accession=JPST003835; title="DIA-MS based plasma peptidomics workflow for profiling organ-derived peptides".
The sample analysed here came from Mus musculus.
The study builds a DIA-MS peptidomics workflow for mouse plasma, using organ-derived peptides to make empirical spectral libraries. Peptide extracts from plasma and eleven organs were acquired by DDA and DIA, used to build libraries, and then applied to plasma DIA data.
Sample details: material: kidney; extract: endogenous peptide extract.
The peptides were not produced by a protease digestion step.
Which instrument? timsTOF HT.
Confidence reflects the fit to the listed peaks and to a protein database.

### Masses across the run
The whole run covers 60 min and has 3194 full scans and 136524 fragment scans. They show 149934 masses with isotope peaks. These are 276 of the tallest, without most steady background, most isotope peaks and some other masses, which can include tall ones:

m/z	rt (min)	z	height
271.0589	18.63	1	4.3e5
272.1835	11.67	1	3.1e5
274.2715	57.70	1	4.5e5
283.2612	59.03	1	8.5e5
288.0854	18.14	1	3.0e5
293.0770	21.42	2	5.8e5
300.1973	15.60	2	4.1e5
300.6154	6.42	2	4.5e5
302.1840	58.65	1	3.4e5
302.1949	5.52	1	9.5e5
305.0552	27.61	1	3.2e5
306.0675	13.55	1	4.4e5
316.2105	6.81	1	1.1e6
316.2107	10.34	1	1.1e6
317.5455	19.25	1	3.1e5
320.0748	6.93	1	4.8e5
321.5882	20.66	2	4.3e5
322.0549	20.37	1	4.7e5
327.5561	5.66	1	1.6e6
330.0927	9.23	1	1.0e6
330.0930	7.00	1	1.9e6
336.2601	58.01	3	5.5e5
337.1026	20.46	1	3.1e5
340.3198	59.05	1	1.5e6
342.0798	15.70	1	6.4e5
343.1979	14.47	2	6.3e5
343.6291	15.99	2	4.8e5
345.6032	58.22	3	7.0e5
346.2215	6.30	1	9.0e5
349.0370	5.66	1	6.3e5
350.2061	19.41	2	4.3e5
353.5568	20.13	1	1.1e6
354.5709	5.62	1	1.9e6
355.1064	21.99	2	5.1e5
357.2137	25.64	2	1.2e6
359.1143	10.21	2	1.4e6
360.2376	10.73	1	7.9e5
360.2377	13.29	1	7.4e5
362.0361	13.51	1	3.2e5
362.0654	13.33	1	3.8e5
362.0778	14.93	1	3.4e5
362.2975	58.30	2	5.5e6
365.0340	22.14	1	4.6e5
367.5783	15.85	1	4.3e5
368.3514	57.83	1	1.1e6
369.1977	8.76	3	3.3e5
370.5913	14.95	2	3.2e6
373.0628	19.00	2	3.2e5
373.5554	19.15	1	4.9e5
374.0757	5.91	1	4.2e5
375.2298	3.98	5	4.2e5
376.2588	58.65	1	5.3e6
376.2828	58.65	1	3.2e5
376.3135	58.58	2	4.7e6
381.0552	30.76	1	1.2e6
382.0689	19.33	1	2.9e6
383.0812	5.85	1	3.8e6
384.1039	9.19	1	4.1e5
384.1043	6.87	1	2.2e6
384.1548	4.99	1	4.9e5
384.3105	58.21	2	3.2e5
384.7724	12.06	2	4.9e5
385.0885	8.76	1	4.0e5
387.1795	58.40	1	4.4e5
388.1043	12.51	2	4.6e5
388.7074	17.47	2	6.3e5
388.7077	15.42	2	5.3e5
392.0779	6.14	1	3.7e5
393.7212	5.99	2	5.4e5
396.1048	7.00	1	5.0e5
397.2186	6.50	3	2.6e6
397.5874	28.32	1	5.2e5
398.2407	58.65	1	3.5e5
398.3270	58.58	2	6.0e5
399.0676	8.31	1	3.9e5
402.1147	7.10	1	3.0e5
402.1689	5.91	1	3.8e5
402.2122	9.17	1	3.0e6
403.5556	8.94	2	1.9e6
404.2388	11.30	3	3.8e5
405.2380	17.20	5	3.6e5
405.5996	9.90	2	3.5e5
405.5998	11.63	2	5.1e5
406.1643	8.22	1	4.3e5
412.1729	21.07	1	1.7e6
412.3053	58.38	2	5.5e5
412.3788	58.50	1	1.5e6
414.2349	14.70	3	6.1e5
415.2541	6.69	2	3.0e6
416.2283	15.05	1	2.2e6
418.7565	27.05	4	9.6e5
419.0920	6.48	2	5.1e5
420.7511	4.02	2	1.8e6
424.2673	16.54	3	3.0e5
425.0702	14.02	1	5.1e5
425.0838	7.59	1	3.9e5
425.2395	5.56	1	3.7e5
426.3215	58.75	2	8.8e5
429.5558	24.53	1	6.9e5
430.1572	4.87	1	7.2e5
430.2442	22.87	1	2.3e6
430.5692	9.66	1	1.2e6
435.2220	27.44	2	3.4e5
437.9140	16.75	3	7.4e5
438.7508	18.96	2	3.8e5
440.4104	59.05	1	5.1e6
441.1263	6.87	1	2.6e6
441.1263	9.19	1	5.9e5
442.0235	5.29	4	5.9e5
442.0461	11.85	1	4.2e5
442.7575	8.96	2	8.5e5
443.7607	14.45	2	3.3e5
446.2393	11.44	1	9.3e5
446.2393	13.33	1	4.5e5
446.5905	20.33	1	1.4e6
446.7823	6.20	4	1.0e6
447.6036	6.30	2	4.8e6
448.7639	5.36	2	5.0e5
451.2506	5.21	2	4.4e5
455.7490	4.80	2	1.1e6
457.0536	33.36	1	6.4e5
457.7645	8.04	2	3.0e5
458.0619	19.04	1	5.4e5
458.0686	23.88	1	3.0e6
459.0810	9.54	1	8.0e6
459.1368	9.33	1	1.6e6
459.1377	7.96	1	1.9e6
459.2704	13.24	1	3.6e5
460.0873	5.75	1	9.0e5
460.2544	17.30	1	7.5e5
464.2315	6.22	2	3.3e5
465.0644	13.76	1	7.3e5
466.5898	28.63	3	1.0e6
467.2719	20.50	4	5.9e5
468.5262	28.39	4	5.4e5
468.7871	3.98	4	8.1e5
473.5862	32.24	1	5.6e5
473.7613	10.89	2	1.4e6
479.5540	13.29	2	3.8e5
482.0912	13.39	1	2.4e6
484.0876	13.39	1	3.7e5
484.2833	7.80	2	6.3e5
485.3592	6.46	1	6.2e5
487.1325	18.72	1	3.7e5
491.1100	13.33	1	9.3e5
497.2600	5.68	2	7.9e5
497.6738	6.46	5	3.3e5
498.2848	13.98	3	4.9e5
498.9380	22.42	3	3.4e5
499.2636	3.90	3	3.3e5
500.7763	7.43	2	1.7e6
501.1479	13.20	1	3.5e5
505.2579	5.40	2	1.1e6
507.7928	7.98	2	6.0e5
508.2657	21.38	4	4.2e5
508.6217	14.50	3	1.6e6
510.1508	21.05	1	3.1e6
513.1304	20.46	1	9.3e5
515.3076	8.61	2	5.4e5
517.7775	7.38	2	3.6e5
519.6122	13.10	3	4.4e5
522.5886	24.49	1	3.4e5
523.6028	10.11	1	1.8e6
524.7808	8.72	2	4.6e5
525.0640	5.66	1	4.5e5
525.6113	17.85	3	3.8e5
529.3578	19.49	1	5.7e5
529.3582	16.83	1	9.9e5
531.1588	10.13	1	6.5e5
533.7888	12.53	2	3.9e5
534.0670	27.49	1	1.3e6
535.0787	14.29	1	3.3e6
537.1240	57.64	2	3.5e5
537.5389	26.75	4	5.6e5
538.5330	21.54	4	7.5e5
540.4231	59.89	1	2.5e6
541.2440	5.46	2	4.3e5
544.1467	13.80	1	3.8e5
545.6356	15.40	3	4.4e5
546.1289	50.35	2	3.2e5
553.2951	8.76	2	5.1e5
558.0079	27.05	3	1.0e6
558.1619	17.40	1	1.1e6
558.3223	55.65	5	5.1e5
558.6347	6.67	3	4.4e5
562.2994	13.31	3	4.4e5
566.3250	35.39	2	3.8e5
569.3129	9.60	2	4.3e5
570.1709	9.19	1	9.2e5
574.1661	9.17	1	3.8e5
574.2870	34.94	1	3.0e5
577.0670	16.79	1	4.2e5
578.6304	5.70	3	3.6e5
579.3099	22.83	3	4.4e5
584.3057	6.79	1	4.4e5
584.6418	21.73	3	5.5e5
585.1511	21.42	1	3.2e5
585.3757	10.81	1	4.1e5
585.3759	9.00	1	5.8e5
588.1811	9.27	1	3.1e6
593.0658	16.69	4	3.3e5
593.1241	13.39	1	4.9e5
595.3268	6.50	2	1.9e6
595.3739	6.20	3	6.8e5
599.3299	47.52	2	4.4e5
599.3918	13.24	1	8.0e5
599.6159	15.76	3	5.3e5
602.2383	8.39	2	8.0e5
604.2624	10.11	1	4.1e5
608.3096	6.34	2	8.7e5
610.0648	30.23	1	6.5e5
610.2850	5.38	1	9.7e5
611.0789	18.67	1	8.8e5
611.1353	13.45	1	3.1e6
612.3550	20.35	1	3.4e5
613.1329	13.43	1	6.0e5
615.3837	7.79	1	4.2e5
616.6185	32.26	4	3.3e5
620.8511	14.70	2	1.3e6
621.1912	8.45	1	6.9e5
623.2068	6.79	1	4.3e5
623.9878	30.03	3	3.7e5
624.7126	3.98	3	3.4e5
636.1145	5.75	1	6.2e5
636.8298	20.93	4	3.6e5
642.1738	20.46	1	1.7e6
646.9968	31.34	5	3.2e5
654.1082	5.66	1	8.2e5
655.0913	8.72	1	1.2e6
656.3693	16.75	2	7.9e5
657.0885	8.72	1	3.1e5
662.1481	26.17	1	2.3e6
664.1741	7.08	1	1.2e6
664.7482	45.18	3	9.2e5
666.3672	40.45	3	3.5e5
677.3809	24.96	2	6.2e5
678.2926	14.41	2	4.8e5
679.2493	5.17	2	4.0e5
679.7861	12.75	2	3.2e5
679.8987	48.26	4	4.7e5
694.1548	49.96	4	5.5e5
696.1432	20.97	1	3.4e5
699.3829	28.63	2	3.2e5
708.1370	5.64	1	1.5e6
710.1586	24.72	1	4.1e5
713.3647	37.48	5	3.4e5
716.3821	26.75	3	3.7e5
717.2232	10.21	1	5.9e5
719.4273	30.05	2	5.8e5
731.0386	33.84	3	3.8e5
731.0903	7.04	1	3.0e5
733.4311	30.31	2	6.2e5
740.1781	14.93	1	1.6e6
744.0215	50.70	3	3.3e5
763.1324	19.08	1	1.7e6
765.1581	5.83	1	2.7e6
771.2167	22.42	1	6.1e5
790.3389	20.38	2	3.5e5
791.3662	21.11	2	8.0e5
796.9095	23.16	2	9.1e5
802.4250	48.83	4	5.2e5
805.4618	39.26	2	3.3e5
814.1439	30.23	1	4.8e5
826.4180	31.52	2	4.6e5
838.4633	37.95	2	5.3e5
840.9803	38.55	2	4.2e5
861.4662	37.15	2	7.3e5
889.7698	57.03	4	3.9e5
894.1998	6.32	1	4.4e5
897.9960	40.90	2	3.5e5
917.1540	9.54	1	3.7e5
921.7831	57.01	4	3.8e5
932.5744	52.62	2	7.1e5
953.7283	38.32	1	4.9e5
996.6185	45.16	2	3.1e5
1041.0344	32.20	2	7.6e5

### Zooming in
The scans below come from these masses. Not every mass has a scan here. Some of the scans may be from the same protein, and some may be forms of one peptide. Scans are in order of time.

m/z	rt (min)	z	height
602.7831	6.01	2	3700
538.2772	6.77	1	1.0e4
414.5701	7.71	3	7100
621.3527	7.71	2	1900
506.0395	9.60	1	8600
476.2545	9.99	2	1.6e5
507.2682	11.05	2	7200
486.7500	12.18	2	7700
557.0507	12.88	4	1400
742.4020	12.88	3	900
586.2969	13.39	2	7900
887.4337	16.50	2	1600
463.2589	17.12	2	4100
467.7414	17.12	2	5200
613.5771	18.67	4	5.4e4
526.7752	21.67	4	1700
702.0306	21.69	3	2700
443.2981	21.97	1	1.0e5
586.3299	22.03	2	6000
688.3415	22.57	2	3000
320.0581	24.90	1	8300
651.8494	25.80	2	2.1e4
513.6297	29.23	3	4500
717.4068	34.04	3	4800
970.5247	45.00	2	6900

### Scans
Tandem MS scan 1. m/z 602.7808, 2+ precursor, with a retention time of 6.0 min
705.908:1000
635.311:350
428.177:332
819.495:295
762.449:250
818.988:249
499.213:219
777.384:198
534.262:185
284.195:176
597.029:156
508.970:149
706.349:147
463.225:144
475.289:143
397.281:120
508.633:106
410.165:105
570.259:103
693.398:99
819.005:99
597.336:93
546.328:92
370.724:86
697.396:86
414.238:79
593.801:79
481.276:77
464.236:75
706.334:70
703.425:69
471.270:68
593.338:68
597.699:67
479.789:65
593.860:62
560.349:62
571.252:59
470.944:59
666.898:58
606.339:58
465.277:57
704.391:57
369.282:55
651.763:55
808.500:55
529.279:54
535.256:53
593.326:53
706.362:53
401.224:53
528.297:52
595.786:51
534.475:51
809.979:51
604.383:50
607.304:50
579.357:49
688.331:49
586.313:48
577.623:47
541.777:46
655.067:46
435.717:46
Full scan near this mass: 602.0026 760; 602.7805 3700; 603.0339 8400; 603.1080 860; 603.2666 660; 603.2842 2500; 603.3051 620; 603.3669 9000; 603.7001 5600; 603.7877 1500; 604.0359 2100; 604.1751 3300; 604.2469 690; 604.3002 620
Identified fragments: b4-H2O (410.165), b4 (428.177), y4 (463.225), b5 (499.213), y5 (534.262), y6 (635.311), y7-H2O (688.331), y7 (706.349), y8 (777.384)
Match: (pyro)-QSTQAATASSRN
Probability correct: 90%
Protein: Glycine amidinotransferase, mitochondrial (Gatm, Q9D964)

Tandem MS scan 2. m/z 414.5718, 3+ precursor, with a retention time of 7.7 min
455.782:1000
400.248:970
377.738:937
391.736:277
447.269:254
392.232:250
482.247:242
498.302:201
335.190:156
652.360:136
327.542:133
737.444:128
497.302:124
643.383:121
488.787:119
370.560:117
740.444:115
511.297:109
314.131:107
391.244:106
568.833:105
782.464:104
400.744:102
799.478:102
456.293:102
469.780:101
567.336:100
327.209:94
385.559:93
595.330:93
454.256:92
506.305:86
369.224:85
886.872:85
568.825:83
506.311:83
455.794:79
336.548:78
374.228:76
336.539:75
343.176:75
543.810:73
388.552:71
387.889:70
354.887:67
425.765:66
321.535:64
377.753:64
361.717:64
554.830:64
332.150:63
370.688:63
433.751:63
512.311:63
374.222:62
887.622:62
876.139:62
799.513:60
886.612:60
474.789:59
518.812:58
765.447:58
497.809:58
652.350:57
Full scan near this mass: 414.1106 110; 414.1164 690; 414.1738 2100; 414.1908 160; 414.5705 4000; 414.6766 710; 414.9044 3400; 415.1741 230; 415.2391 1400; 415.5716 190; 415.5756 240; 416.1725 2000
Identified fragments: y3-H2O (314.131), y3 (332.150), b6²⁺ (335.190), b3 (343.176), b7²⁺ (391.736), b8-NH3²⁺ (447.269), b8²⁺ (455.782), b4-NH3 (482.247), b10²⁺ (568.833), b5-NH3 (595.330), b6-NH3 (652.350), b7-NH3 (765.447), b7 (782.464)
Match: RGERLGIKPES
Probability correct: 90%
Protein: Cysteine and glycine-rich protein 2 (Csrp2, P97314)

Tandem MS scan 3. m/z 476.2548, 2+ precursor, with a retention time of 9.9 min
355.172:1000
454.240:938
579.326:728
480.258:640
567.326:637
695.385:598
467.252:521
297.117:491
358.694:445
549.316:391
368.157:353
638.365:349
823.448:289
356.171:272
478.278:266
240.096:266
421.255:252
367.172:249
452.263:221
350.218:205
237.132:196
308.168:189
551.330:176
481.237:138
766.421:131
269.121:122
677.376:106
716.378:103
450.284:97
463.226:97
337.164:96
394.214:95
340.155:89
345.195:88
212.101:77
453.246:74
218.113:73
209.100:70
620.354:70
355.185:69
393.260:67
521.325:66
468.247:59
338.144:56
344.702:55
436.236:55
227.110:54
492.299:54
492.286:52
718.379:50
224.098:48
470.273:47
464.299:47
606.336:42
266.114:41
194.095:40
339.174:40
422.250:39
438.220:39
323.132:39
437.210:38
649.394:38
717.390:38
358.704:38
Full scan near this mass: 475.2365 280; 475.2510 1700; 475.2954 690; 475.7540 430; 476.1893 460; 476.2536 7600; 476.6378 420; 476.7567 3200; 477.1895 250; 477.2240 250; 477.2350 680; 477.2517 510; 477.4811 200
Identified fragments: y2 (218.113), b3-NH3 (240.096), b4-NH3 (297.117), y3-H2O (337.164), y3-NH3 (338.144), internal LVH (350.218), y3 (355.172), b8-H2O²⁺ (358.694), b5-H2O (367.172), b5-NH3 (368.157), b9-H2O²⁺ (394.214), internal ALVH (421.255), y4-NH3 (437.210), y4 (454.240), precursor-H2O²⁺ (467.252), b6-H2O (480.258), b6-NH3 (481.237), y5 (567.326), b7-H2O (579.326), y6 (638.365), y7 (695.385), b8-H2O (716.378), y8 (766.421), y9 (823.448)
Match: QGAGALVHAQ
Probability correct: 99%
Protein: Cysteine and glycine-rich protein 2 (Csrp2, P97314)

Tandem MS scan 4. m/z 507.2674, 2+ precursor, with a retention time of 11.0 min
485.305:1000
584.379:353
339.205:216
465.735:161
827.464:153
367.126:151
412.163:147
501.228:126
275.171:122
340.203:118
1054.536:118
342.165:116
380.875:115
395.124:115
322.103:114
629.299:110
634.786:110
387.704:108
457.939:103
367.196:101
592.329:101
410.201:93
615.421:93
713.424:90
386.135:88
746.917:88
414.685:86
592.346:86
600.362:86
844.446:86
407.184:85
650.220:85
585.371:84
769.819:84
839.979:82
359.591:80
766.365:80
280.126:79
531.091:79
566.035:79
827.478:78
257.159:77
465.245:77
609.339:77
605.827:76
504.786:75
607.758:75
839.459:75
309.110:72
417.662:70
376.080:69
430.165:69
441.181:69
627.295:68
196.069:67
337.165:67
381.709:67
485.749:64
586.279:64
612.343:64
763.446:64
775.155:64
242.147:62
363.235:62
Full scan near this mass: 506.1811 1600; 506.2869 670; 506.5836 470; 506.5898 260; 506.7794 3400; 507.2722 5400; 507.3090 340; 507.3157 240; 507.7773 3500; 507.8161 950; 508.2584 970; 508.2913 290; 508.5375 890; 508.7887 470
Identified fragments: y2-H2O (257.159), y2 (275.171), internal PIQ (339.205), b4 (430.165), y4 (485.305), y5 (584.379), y6 (713.424), y7 (827.464)
Match: DANEVPIQK
Probability correct: 99%
Protein: Glycine amidinotransferase, mitochondrial (Gatm, Q9D964)

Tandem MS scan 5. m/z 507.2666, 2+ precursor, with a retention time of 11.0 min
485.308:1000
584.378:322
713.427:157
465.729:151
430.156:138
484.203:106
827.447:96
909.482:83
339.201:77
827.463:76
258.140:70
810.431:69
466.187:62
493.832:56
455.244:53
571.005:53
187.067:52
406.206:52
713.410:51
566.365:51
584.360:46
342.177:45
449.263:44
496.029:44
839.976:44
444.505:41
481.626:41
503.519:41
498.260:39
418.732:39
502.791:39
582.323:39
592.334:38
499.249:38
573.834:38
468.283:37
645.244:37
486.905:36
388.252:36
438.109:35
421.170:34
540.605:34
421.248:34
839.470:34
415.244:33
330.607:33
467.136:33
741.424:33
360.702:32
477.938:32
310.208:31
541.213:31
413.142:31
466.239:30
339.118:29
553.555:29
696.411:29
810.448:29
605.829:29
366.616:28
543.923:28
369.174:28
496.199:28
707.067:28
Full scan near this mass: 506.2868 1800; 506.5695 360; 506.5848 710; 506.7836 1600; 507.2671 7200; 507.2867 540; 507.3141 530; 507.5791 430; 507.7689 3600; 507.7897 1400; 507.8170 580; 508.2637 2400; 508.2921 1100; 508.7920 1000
Same precursor as scan 4 and at about the same time. Recurring here: scan 4's b4, y4, y5, y6 and y7.
Identified fragments: internal PIQ (339.201), y3 (388.252), b4 (430.156), y4-NH3 (468.283), y4 (485.308), precursor-H2O²⁺ (498.260), y5 (584.378), y6 (713.427), y7-NH3 (810.431), y7 (827.463)
Match: DANEVPIQK
Probability correct: 99%
Protein: Glycine amidinotransferase, mitochondrial (Gatm, Q9D964)

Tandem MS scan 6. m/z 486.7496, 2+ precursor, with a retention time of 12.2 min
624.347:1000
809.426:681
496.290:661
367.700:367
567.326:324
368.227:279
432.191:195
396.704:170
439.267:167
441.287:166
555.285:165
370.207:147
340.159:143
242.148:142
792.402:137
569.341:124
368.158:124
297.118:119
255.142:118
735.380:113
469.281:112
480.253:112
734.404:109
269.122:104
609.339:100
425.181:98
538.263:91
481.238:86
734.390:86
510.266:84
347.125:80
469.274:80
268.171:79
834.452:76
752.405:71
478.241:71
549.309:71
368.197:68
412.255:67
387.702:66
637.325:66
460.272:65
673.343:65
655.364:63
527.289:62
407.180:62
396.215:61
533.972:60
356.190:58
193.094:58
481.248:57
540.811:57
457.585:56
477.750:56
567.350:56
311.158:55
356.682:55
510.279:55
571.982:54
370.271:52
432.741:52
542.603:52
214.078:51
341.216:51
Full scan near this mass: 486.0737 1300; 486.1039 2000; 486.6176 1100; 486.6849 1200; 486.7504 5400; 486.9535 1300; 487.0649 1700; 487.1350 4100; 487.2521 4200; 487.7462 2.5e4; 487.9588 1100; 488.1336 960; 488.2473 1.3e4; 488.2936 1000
Identified fragments: a2 (193.094), internal GAL (242.148), y2 (255.142), internal GALV (341.216), y8-NH3²⁺ (368.197), y3 (368.227), y9-NH3²⁺ (396.704), y4 (439.267), precursor-NH3²⁺ (478.241), y5 (496.290), y6 (567.326), y7 (624.347), y8-NH3 (735.380), y8 (752.405), y9-NH3 (792.402), y9 (809.426)
Match: YGQGAGALVH
Probability correct: 99%
Protein: Cysteine and glycine-rich protein 2 (Csrp2, P97314)

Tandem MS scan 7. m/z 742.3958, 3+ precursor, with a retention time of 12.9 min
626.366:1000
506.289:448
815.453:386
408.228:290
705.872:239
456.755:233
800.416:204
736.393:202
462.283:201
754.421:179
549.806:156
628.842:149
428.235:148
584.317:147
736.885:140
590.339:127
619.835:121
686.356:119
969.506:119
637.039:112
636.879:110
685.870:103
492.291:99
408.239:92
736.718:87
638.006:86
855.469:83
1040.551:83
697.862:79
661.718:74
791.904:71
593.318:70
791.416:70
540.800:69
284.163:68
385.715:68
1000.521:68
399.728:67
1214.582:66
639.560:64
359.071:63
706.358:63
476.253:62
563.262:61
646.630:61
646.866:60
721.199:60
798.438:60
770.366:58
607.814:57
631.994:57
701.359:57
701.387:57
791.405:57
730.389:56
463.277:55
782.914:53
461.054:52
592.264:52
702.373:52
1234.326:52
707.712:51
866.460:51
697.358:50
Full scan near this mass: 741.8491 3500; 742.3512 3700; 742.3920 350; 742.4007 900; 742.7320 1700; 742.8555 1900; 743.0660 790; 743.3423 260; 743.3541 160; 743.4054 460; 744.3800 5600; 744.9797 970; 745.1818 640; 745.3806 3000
Identified fragments: internal PVS (284.163), b7²⁺ (408.228), internal PRGP (408.239), y8²⁺ (428.235), b8²⁺ (456.755), b4 (462.283), y9-H2O²⁺ (476.253), b9²⁺ (506.289), b10-H2O²⁺ (540.800), b10²⁺ (549.806), b11-H2O²⁺ (584.317), b5 (590.339), b11²⁺ (593.318), y12²⁺ (607.814), b12-H2O²⁺ (619.835), y6 (626.366), b12²⁺ (628.842), b13²⁺ (685.870), y14-NH3²⁺ (697.358), y14-NH3²⁺ M+1 (697.862), y14²⁺ (705.872), b14²⁺ (736.393), precursor-NH3³⁺ (736.718), y7 (754.421), b15-H2O²⁺ (791.405), b15-NH3²⁺ (791.904), b7-NH3 (798.438), b15²⁺ (800.416), b7 (815.453), y8 (855.469), y9 (969.506), y19²⁺ (1000.521), y10 (1040.551)
Match: KPHVQPQPVSSANTQPRGPLS
Probability correct: 99%
Protein: Zyxin (Zyx, Q62523)

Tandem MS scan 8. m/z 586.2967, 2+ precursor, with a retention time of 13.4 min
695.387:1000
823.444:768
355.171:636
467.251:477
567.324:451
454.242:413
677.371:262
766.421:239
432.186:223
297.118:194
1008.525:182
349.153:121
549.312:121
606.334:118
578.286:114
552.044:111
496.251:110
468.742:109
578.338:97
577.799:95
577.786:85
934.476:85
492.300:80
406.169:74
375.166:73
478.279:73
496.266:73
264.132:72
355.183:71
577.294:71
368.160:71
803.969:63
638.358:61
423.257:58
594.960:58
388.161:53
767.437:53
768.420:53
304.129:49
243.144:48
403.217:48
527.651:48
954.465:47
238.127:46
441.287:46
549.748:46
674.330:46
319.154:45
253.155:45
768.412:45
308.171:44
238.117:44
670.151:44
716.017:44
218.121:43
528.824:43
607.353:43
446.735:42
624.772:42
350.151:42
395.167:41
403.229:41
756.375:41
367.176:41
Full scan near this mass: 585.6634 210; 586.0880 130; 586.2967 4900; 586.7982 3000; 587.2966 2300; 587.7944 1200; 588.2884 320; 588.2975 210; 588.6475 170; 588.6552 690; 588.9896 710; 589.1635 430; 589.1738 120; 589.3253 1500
Relative to scan 6, this peptide measures about 199.09 Da heavier. Moved by the same mass: that scan's y2 to 454.242 (y4 here), y3 to 567.324 (y5 here), y4 to 638.358 (y6 here), y5 to 695.387 (y7 here), y6 to 766.421 (y8 here).
Identified fragments: internal VHA (308.171), b3 (349.153), y3 (355.171), b4-H2O (388.161), b4 (406.169), y4 (454.242), b10-H2O²⁺ (468.742), y11-NH3²⁺ (496.251), y5 (567.324), precursor-H2O²⁺ (577.294), precursor-NH3²⁺ (577.786), precursor-H2O²⁺ M+1 (577.799), precursor-NH3²⁺ M+1 (578.286), y6 (638.358), y7 (695.387), y8 (766.421), y9 (823.444), y10-NH3 (934.476), b10 (954.465), y11 (1008.525)
Match: YGQGAGALVHAQ
Probability correct: 99%
Protein: Cysteine and glycine-rich protein 2 (Csrp2, P97314)

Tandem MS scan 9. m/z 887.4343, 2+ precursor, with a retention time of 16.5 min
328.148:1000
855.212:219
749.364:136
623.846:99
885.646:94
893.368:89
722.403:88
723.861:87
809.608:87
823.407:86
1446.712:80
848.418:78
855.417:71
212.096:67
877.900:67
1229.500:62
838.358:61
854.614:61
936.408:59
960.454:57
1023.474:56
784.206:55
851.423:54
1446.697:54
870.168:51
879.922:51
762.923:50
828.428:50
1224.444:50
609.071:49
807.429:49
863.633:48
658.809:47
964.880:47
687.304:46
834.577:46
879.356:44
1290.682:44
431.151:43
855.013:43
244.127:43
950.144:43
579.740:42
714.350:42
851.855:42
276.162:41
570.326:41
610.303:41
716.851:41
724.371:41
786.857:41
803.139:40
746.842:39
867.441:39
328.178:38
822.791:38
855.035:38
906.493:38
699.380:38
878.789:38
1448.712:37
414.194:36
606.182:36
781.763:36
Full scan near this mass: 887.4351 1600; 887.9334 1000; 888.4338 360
Identified fragments: y3 (328.148), b15²⁺ (723.861), b9 (749.364), y16²⁺ (823.407), b11 (960.454), b15 (1446.712)
Match: GAPSGPGPQPNQKMVPPD
Probability correct: 60%
Not ruled out: anything else (40%)
Protein: Zyxin (Zyx, Q62523), if the peptide is right

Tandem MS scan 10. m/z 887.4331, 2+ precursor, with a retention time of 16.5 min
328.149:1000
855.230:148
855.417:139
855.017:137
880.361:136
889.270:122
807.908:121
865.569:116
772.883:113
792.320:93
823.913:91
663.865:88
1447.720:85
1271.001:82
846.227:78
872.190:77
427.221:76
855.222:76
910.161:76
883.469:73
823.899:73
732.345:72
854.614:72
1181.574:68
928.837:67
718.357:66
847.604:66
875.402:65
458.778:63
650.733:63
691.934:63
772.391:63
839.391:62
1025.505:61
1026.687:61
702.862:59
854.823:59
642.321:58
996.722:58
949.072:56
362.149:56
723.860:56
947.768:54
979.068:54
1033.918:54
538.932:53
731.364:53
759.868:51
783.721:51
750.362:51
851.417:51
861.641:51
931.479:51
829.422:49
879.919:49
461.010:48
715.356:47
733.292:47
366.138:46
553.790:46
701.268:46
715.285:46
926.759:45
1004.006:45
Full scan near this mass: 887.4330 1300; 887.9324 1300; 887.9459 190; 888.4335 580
Identified fragments: y3 (328.149), y4 (427.221), y13²⁺ (702.862), b15-NH3²⁺ (715.356), b15²⁺ (723.860), y14²⁺ (731.364), b9-NH3 (732.345), b16²⁺ (772.391), y9 (1025.505)
Match: GAPSGPGPQPNQKMVPPD
Probability correct: 90%
Protein: Zyxin (Zyx, Q62523)

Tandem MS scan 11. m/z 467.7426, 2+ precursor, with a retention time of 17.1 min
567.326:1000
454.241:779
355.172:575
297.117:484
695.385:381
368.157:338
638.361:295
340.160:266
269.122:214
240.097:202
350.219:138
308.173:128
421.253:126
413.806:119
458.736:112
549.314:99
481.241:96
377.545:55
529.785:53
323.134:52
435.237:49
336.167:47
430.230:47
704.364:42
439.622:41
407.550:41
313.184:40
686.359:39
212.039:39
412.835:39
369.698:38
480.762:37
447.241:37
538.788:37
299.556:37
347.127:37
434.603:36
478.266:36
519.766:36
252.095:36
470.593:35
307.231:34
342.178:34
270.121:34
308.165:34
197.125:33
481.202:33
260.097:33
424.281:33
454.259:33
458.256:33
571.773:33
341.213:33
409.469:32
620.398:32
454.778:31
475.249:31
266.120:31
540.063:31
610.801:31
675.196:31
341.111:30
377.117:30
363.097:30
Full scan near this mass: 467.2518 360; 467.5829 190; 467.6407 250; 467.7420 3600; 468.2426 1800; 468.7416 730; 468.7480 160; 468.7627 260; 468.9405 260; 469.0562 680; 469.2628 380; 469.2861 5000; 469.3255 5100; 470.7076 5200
Relative to scan 3, the neutral mass is about 17.02 Da lighter. Shared peaks include that scan's y3, y4, y5, y6 and y7.
Identified fragments: b3 (240.097), b4 (297.117), internal VHA (308.173), a5 (340.160), internal LVH (350.219), y3 (355.172), b5 (368.157), internal ALVH (421.253), y4 (454.241), precursor-H2O²⁺ (458.736), b6 (481.241), y5 (567.326), y6 (638.361), y7 (695.385)
Match: (pyro)-QGAGALVHAQ
Probability correct: 99%
Protein: Cysteine and glycine-rich protein 2 (Csrp2, P97314)

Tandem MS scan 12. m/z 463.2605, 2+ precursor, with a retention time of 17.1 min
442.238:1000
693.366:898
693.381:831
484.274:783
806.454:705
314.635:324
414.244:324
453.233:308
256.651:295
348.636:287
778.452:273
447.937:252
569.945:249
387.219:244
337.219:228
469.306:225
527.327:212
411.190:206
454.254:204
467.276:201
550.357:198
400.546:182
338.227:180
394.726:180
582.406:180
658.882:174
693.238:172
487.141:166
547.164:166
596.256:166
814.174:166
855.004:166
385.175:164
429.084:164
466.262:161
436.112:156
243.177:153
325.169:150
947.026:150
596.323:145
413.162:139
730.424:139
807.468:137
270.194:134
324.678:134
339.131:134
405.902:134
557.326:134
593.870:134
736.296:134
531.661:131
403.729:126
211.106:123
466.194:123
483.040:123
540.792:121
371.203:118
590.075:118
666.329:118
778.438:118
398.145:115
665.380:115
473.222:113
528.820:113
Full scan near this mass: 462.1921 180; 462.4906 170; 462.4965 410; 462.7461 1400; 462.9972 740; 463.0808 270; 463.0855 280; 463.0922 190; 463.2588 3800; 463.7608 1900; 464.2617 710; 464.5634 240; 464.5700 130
Identified fragments: b3 (371.203), y4 (387.219), b8-H2O²⁺ (394.726), b8²⁺ (403.729), a4 (414.244), b4 (442.238), precursor-H2O²⁺ (454.254), y5-H2O (466.262), y5 (484.274), b7 (693.366), a8 (778.452), b8 (806.454)
Match: DRVAPPGLT
Probability correct: 99%
Protein: Sodium/potassium-transporting ATPase subunit beta-1 (Atp1b1, P14094)

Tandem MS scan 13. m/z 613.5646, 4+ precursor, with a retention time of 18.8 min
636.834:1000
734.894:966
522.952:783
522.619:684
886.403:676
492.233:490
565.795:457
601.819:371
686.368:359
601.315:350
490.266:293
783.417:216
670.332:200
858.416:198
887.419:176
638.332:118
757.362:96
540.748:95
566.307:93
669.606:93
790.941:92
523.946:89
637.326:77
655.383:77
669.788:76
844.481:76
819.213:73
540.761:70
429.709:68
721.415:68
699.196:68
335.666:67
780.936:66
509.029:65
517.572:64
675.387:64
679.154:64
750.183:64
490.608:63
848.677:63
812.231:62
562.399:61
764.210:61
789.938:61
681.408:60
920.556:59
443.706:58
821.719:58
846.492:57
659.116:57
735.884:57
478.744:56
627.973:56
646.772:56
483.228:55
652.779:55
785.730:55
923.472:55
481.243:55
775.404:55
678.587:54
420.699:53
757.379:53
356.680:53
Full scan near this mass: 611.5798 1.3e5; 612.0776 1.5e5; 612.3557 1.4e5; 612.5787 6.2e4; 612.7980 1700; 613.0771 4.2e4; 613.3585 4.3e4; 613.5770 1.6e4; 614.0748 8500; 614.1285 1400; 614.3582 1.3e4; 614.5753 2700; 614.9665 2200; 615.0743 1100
Identified fragments: b6²⁺ (335.666), b8²⁺ (443.706), b9-H2O²⁺ (483.228), y15³⁺ (490.266), b9²⁺ (492.233), y16³⁺ (522.619), y16³⁺ M+1 (522.952), b10²⁺ (540.761), y11²⁺ (565.795), y12²⁺ (601.315), y12²⁺ M+1 (601.819), y13²⁺ (636.834), b6 (670.332), y14²⁺ (686.368), y15²⁺ (734.894), b7 (757.362), y16²⁺ (783.417), a8 (858.416), b8 (886.403)
Match: PFRPGDSEPPVAAGAQRAQMGRVG
Probability correct: 90%
Protein: Zyxin (Zyx, Q62523)

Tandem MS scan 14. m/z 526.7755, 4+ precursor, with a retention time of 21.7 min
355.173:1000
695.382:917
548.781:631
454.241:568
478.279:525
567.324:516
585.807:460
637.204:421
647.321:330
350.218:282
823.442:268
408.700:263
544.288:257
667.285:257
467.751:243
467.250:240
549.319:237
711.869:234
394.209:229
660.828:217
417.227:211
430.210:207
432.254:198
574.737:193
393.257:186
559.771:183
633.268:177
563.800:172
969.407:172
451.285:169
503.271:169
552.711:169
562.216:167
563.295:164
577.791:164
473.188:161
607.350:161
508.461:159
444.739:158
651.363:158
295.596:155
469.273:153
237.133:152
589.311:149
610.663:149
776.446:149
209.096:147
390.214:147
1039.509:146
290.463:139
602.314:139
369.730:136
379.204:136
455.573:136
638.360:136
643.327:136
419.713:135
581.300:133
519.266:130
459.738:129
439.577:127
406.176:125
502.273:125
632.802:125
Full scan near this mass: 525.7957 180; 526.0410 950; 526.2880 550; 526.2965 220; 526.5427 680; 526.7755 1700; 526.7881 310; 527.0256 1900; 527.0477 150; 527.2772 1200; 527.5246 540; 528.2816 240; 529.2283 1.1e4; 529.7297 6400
Against scan 8, the neutral mass is about 932.49 Da heavier. Shared peaks include that scan's y3, y4, y5, y6, y7 and y9.
Identified fragments: internal LVH (350.218), y3 (355.173), b3 (390.214), b4-NH3 (430.210), y4 (454.241), b9²⁺ (467.250), b9²⁺ M+1 (467.751), b5 (544.288), b10²⁺ (548.781), y5 (567.324), y12-NH3²⁺ (577.791), b12-NH3²⁺ (632.802), y6 (638.360), b13-H2O²⁺ (660.828), y7 (695.382), y9 (823.442)
Match: KNFGPKGFGYGQGAGALVHAQ
Probability correct: 99%
Protein: Cysteine and glycine-rich protein 2 (Csrp2, P97314)

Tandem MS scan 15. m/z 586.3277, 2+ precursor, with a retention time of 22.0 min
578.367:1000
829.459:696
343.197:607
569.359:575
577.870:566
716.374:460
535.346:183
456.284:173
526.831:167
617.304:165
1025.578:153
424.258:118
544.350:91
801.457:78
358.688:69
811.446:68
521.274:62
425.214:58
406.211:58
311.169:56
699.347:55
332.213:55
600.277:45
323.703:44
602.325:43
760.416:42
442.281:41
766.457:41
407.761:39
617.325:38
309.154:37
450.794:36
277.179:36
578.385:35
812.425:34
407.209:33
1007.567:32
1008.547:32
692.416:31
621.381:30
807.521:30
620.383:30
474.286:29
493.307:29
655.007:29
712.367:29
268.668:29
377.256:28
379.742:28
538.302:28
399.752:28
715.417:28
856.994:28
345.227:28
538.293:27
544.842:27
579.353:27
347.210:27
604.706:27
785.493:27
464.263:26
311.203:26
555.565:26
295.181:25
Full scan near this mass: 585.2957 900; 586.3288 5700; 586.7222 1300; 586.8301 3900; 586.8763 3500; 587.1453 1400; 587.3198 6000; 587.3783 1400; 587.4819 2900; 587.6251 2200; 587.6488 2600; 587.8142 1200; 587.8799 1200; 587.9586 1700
Identified fragments: b5²⁺ (309.154), internal PNV (311.169), y3 (343.197), b6²⁺ (358.688), b3 (406.211), internal PNVL (424.258), internal NPNV (425.214), y4 (456.284), b5-NH3 (600.277), b5 (617.304), b6-NH3 (699.347), b6 (716.374), y7 (766.457), a7 (801.457), b7-H2O (811.446), b7-NH3 (812.425), b7 (829.459), b9-H2O (1007.567), b9-NH3 (1008.547), b9 (1025.578)
Match: KYNPNVLPVQ
Probability correct: 95%
Protein: Sodium/potassium-transporting ATPase subunit beta-1 (Atp1b1, P14094)

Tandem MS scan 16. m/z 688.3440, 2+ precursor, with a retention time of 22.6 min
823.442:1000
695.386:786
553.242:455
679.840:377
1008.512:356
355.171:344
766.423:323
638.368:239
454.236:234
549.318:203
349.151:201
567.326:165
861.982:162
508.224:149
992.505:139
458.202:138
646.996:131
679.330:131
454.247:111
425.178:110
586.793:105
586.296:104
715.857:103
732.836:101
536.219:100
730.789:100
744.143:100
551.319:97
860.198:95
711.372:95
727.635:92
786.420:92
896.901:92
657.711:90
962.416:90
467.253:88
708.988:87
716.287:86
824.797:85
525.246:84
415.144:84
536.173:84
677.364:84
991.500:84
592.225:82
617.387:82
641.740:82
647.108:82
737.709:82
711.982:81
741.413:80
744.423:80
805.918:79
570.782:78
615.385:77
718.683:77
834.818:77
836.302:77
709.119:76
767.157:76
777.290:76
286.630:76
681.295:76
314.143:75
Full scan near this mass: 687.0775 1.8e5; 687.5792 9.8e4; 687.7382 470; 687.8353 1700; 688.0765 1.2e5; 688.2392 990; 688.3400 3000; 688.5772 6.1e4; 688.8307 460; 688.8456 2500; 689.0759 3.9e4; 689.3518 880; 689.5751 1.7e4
Against scan 8, this peptide measures about 204.09 Da heavier. Recurring here: scan 8's y3, y4, y5, y6, y7, y8, y9 and y11. Shifted by that mass: scan 8's b3 to 553.242 (b5 here).
Identified fragments: internal YGQ (349.151), y3 (355.171), b4 (425.178), y4 (454.236), a5 (525.246), b5-NH3 (536.219), b5 (553.242), y5 (567.326), b12-H2O²⁺ (570.782), y12²⁺ (586.296), y12²⁺ M+1 (586.793), y6 (638.368), precursor-H2O²⁺ (679.330), precursor-NH3²⁺ (679.840), b7 (681.295), y7 (695.386), y8 (766.423), y9 (823.442), y11-NH3 (991.500), y11 (1008.512)
Match: FGYGQGAGALVHAQ
Probability correct: 99%
Protein: Cysteine and glycine-rich protein 2 (Csrp2, P97314)

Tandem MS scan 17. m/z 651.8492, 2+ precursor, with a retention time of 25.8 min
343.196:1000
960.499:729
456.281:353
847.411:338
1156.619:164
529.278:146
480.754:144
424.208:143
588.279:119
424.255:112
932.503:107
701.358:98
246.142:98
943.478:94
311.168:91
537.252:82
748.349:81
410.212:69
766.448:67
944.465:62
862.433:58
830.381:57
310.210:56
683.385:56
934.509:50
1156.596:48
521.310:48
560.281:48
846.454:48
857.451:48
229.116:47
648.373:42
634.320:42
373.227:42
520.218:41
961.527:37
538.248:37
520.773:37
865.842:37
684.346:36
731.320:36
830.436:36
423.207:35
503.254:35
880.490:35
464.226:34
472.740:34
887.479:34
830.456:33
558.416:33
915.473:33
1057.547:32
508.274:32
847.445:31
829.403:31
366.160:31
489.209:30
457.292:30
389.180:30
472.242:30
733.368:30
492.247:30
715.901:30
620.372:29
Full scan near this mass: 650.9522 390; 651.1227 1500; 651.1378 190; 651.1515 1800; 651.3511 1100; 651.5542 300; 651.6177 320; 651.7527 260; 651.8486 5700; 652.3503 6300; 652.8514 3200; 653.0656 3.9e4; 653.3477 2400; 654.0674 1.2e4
Compared with scan 15, this peptide measures about 131.04 Da heavier. Shared peaks include scan 15's y3, y4 and y7. Moved by the same mass, divided by the ion's charge: that scan's b3 to 537.252 (b4 here), b5 to 748.349 (b6 here), b6 to 847.411 (b7 here), b6²⁺ to 424.208 (b7²⁺ here), b7 to 960.499 (b8 here).
Identified fragments: y2-NH3 (229.116), y2 (246.142), y3 (343.196), b6-NH3²⁺ (366.160), b3 (423.207), b7²⁺ (424.208), internal PNVL (424.255), y4 (456.281), b8-NH3²⁺ (472.242), b8-NH3²⁺ M+1 (472.740), b8²⁺ (480.754), internal YNPN (489.209), b4-NH3 (520.218), b9-NH3²⁺ (520.773), internal PNVLP (521.310), b9²⁺ (529.278), b4 (537.252), b6-NH3 (731.320), b6 (748.349), y7 (766.448), b7-H2O (829.403), b7-NH3 (830.381), b7 (847.411), y8 (880.490), a8 (932.503), b8-NH3 (943.478), b8 (960.499), b9 (1057.547), b10 (1156.619)
Match: MKYNPNVLPVQ
Probability correct: 99%
Protein: Sodium/potassium-transporting ATPase subunit beta-1 (Atp1b1, P14094)

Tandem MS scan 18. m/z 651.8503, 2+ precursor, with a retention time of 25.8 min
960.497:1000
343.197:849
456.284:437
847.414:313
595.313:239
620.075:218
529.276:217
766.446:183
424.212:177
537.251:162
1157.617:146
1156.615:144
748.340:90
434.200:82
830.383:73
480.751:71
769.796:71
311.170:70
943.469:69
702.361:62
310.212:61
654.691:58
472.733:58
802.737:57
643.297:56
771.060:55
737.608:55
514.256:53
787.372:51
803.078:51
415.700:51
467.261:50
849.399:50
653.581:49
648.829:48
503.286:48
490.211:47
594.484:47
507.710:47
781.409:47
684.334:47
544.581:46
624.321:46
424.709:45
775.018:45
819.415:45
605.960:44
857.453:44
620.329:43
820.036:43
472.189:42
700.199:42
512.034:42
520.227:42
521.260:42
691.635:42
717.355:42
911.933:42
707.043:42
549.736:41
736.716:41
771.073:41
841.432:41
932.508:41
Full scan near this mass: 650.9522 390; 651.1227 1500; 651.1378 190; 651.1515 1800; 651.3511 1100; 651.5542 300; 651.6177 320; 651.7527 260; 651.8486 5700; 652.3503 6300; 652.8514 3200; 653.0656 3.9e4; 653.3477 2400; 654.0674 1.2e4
Same precursor as scan 17 and at about the same time. Recurring here: that scan's b7²⁺, b8, b8²⁺, b9²⁺, b10, y3, y4 and y7.
Identified fragments: internal VLP (310.212), internal PNV (311.170), y3 (343.197), b7-NH3²⁺ (415.700), b7²⁺ (424.212), y4 (456.284), b8²⁺ (480.751), b4-NH3 (520.227), b9²⁺ (529.276), b4 (537.251), b6 (748.340), y7 (766.446), a7 (819.415), b7-NH3 (830.383), b7 (847.414), a8 (932.508), b8-NH3 (943.469), b8 (960.497), b10 (1156.615), b10 M+1 (1157.617)
Match: MKYNPNVLPVQ
Probability correct: 99%
Protein: Sodium/potassium-transporting ATPase subunit beta-1 (Atp1b1, P14094)

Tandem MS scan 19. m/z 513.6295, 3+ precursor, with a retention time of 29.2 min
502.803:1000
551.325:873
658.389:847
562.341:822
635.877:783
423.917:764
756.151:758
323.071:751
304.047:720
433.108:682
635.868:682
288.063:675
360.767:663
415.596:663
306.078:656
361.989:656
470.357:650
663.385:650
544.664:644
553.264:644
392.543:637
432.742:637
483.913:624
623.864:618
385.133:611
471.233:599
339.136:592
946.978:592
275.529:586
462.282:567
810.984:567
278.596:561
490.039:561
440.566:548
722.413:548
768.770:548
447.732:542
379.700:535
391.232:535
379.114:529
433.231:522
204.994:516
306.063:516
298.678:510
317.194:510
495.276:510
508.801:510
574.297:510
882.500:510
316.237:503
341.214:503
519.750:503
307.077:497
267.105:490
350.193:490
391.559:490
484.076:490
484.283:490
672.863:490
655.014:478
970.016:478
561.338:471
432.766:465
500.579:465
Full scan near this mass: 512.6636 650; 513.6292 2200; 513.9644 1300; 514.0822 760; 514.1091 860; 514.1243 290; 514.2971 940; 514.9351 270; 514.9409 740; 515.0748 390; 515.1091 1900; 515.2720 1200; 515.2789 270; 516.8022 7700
Identified fragments: y3 (391.232), y12³⁺ (423.917), y9²⁺ (502.803), y10²⁺ (551.325), y5 (561.338), y6 (658.389), b7 (663.385)
Match: APTPAPKFAPVAPKF
Probability correct: 90%
Protein: Zyxin (Zyx, Q62523)

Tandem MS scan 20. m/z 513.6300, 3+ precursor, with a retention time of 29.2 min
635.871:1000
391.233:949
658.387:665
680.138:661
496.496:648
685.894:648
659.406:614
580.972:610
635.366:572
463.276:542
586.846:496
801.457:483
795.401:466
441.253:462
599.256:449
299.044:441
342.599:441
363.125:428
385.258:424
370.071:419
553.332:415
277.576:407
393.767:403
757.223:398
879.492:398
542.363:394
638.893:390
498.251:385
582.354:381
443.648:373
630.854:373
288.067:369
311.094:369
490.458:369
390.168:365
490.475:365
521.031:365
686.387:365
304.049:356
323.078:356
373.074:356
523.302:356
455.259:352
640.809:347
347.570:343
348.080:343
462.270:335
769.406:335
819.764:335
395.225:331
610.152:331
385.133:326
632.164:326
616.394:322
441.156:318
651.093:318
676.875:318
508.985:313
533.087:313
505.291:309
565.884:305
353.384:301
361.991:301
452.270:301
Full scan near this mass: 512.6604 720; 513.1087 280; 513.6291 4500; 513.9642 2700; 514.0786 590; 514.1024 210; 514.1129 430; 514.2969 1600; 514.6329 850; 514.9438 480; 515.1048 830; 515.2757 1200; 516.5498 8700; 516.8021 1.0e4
Identified fragments: y3 (391.233), b9²⁺ (441.253), y4 (462.270), y11²⁺ (586.846), y12²⁺ (635.366), y6 (658.387), y13²⁺ (685.894)
Match: APTPAPKFAPVAPKF
Probability correct: 90%
Protein: Zyxin (Zyx, Q62523)

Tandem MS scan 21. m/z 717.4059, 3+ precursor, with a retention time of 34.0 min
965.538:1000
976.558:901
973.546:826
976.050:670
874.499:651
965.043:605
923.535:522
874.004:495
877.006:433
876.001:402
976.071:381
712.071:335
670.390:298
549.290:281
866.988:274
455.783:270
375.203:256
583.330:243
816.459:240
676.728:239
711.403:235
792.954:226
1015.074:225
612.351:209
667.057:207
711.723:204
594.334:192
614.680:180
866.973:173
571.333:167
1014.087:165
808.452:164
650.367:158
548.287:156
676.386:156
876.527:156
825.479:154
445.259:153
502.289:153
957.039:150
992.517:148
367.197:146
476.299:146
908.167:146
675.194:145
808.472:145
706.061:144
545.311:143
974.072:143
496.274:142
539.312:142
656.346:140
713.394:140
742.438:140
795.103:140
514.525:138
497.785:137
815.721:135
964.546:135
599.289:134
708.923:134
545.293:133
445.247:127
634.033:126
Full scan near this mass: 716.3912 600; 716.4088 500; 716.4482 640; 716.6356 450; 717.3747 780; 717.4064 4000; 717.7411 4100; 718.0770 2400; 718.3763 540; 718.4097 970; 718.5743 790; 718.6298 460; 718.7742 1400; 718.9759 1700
Identified fragments: internal APTP (367.197), internal FTPV (445.247), b10-H2O²⁺ (496.274), y5 (502.289), b11-NH3²⁺ (545.293), b6-H2O (548.287), y11²⁺ (571.333), b12-H2O²⁺ (594.334), internal PAPKFA (612.351), internal PKFTPV (670.390), precursor-H2O³⁺ (711.403), precursor-NH3³⁺ (711.723), y15²⁺ (792.954), b16-NH3²⁺ (816.459), b17-NH3²⁺ (866.973), y8 (874.499), y17²⁺ (877.006), b19-H2O²⁺ (964.546), b19-NH3²⁺ (965.043), b19-NH3²⁺ M+1 (965.538), b19²⁺ (973.546), y19²⁺ (976.050), y19²⁺ M+1 (976.558), b10-NH3 (992.517), b20-H2O²⁺ (1014.087)
Match: QAPTPAPKFAPVAPKFTPVVS
Probability correct: 90%
Protein: Zyxin (Zyx, Q62523)

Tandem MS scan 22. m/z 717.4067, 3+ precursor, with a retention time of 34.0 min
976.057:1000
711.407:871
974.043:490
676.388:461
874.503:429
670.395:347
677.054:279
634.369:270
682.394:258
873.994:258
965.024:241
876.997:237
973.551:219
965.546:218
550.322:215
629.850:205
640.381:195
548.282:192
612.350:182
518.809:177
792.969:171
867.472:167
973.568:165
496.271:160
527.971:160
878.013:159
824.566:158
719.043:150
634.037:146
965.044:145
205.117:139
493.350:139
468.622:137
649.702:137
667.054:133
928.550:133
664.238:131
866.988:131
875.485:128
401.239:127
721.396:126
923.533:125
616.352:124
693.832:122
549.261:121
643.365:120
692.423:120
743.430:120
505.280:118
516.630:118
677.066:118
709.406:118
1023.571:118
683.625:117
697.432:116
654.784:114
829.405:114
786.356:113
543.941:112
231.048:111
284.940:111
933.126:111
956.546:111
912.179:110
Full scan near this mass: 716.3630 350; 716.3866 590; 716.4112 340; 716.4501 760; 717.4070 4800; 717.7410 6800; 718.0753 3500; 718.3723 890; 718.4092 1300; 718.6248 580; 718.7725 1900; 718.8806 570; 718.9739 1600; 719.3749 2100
The same precursor as scan 21 and at about the same time. Recurring here: scan 21's b19²⁺, y8, y15²⁺, y17²⁺ and y19²⁺.
Identified fragments: y2 (205.117), y4 (401.239), b10-H2O²⁺ (496.271), b10²⁺ (505.280), b6-H2O (548.282), b6-NH3 (549.261), internal PAPKFA (612.350), b13-H2O²⁺ (629.850), internal PKFAPV (640.381), internal PKFTPV (670.395), precursor-H2O³⁺ (711.407), y15²⁺ (792.969), b17-NH3²⁺ (866.988), y8 (874.503), b17²⁺ (875.485), y17²⁺ (876.997), b19-NH3²⁺ (965.044), b19-NH3²⁺ M+1 (965.546), b19²⁺ (973.551), y19²⁺ (976.057)
Match: QAPTPAPKFAPVAPKFTPVVS
Probability correct: 90%
Protein: Zyxin (Zyx, Q62523)

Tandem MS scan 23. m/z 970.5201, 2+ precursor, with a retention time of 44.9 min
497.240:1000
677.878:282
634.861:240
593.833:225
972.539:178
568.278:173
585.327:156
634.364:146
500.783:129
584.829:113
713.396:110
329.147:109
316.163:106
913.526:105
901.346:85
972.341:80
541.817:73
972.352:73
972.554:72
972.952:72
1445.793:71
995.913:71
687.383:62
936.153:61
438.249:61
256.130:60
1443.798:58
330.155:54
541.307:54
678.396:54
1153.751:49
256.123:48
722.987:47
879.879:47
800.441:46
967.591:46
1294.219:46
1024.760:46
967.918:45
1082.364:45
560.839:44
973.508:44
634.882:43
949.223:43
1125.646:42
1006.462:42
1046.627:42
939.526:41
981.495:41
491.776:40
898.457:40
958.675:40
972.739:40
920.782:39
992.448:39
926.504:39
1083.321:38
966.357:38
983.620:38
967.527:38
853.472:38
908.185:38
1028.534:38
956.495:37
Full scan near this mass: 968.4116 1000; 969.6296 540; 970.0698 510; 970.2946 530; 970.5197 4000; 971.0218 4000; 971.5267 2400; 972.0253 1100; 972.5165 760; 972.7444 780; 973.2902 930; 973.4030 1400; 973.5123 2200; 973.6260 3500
Identified fragments: internal SAP (256.130), y2 (329.147), b4 (438.249), b10-H2O²⁺ (491.776), y4 (497.240), b10²⁺ (500.783), b11-H2O²⁺ (541.307), y5 (568.278), b12-H2O²⁺ (584.829), b12-H2O²⁺ M+1 (585.327), b12²⁺ (593.833), b13-H2O²⁺ (634.364), b13-NH3²⁺ (634.861), b14-H2O²⁺ (677.878), b15-H2O²⁺ (713.396), b8 (800.441), b9 (913.526), b15 (1443.798)
Match: (ac)-AAPRPPPAISVSVSAPAFY
Probability correct: 90%
Protein: Zyxin (Zyx, Q62523)

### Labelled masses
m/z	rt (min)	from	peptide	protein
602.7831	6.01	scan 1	(pyro)-QSTQAATASSRN	Gatm
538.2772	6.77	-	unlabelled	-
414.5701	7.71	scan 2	RGERLGIKPES	Csrp2
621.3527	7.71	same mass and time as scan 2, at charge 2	RGERLGIKPES	Csrp2
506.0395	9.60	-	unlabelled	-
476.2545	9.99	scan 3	QGAGALVHAQ	Csrp2
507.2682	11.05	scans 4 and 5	DANEVPIQK	Gatm
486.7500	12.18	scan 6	YGQGAGALVH	Csrp2
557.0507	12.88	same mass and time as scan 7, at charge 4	KPHVQPQPVSSANTQPRGPLS	Zyx
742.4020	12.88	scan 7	KPHVQPQPVSSANTQPRGPLS	Zyx
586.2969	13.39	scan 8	YGQGAGALVHAQ	Csrp2
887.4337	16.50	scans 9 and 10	GAPSGPGPQPNQKMVPPD	Zyx
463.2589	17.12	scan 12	DRVAPPGLT	Atp1b1
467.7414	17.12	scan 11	(pyro)-QGAGALVHAQ	Csrp2
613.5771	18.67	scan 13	PFRPGDSEPPVAAGAQRAQMGRVG	Zyx
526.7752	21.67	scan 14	KNFGPKGFGYGQGAGALVHAQ	Csrp2
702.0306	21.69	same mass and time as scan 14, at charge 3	KNFGPKGFGYGQGAGALVHAQ	Csrp2
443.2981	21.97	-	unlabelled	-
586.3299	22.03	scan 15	KYNPNVLPVQ	Atp1b1
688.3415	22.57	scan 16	FGYGQGAGALVHAQ	Csrp2
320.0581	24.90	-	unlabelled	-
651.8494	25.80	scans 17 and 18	MKYNPNVLPVQ	Atp1b1
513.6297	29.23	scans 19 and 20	APTPAPKFAPVAPKF	Zyx
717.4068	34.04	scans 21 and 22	QAPTPAPKFAPVAPKFTPVVS	Zyx
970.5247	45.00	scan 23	(ac)-AAPRPPPAISVSVSAPAFY	Zyx

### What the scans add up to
- Scans 1, 4 and 5: 2 peptides of Glycine amidinotransferase, mitochondrial (Gatm, Q9D964). These scans cover residues 37-48 and 373-381 of its 423 residues.
- Scans 2, 3, 6, 8, 11, 14 and 16: 6 peptides of Cysteine and glycine-rich protein 2 (Csrp2, P97314). These scans cover residues 84-94 and 173-193 of its 193 residues.
- Scans 7, 10, 13, 19, 20, 21, 22 and 23: 6 peptides of Zyxin (Zyx, Q62523). These scans cover residues 2-20, 38-61, 228-269 and 274-291 of its 564 residues. Scan 9 may belong here too.
- Scans 12, 15, 17 and 18: 3 peptides of Sodium/potassium-transporting ATPase subunit beta-1 (Atp1b1, P14094). These scans cover residues 70-78 and 203-213 of its 304 residues.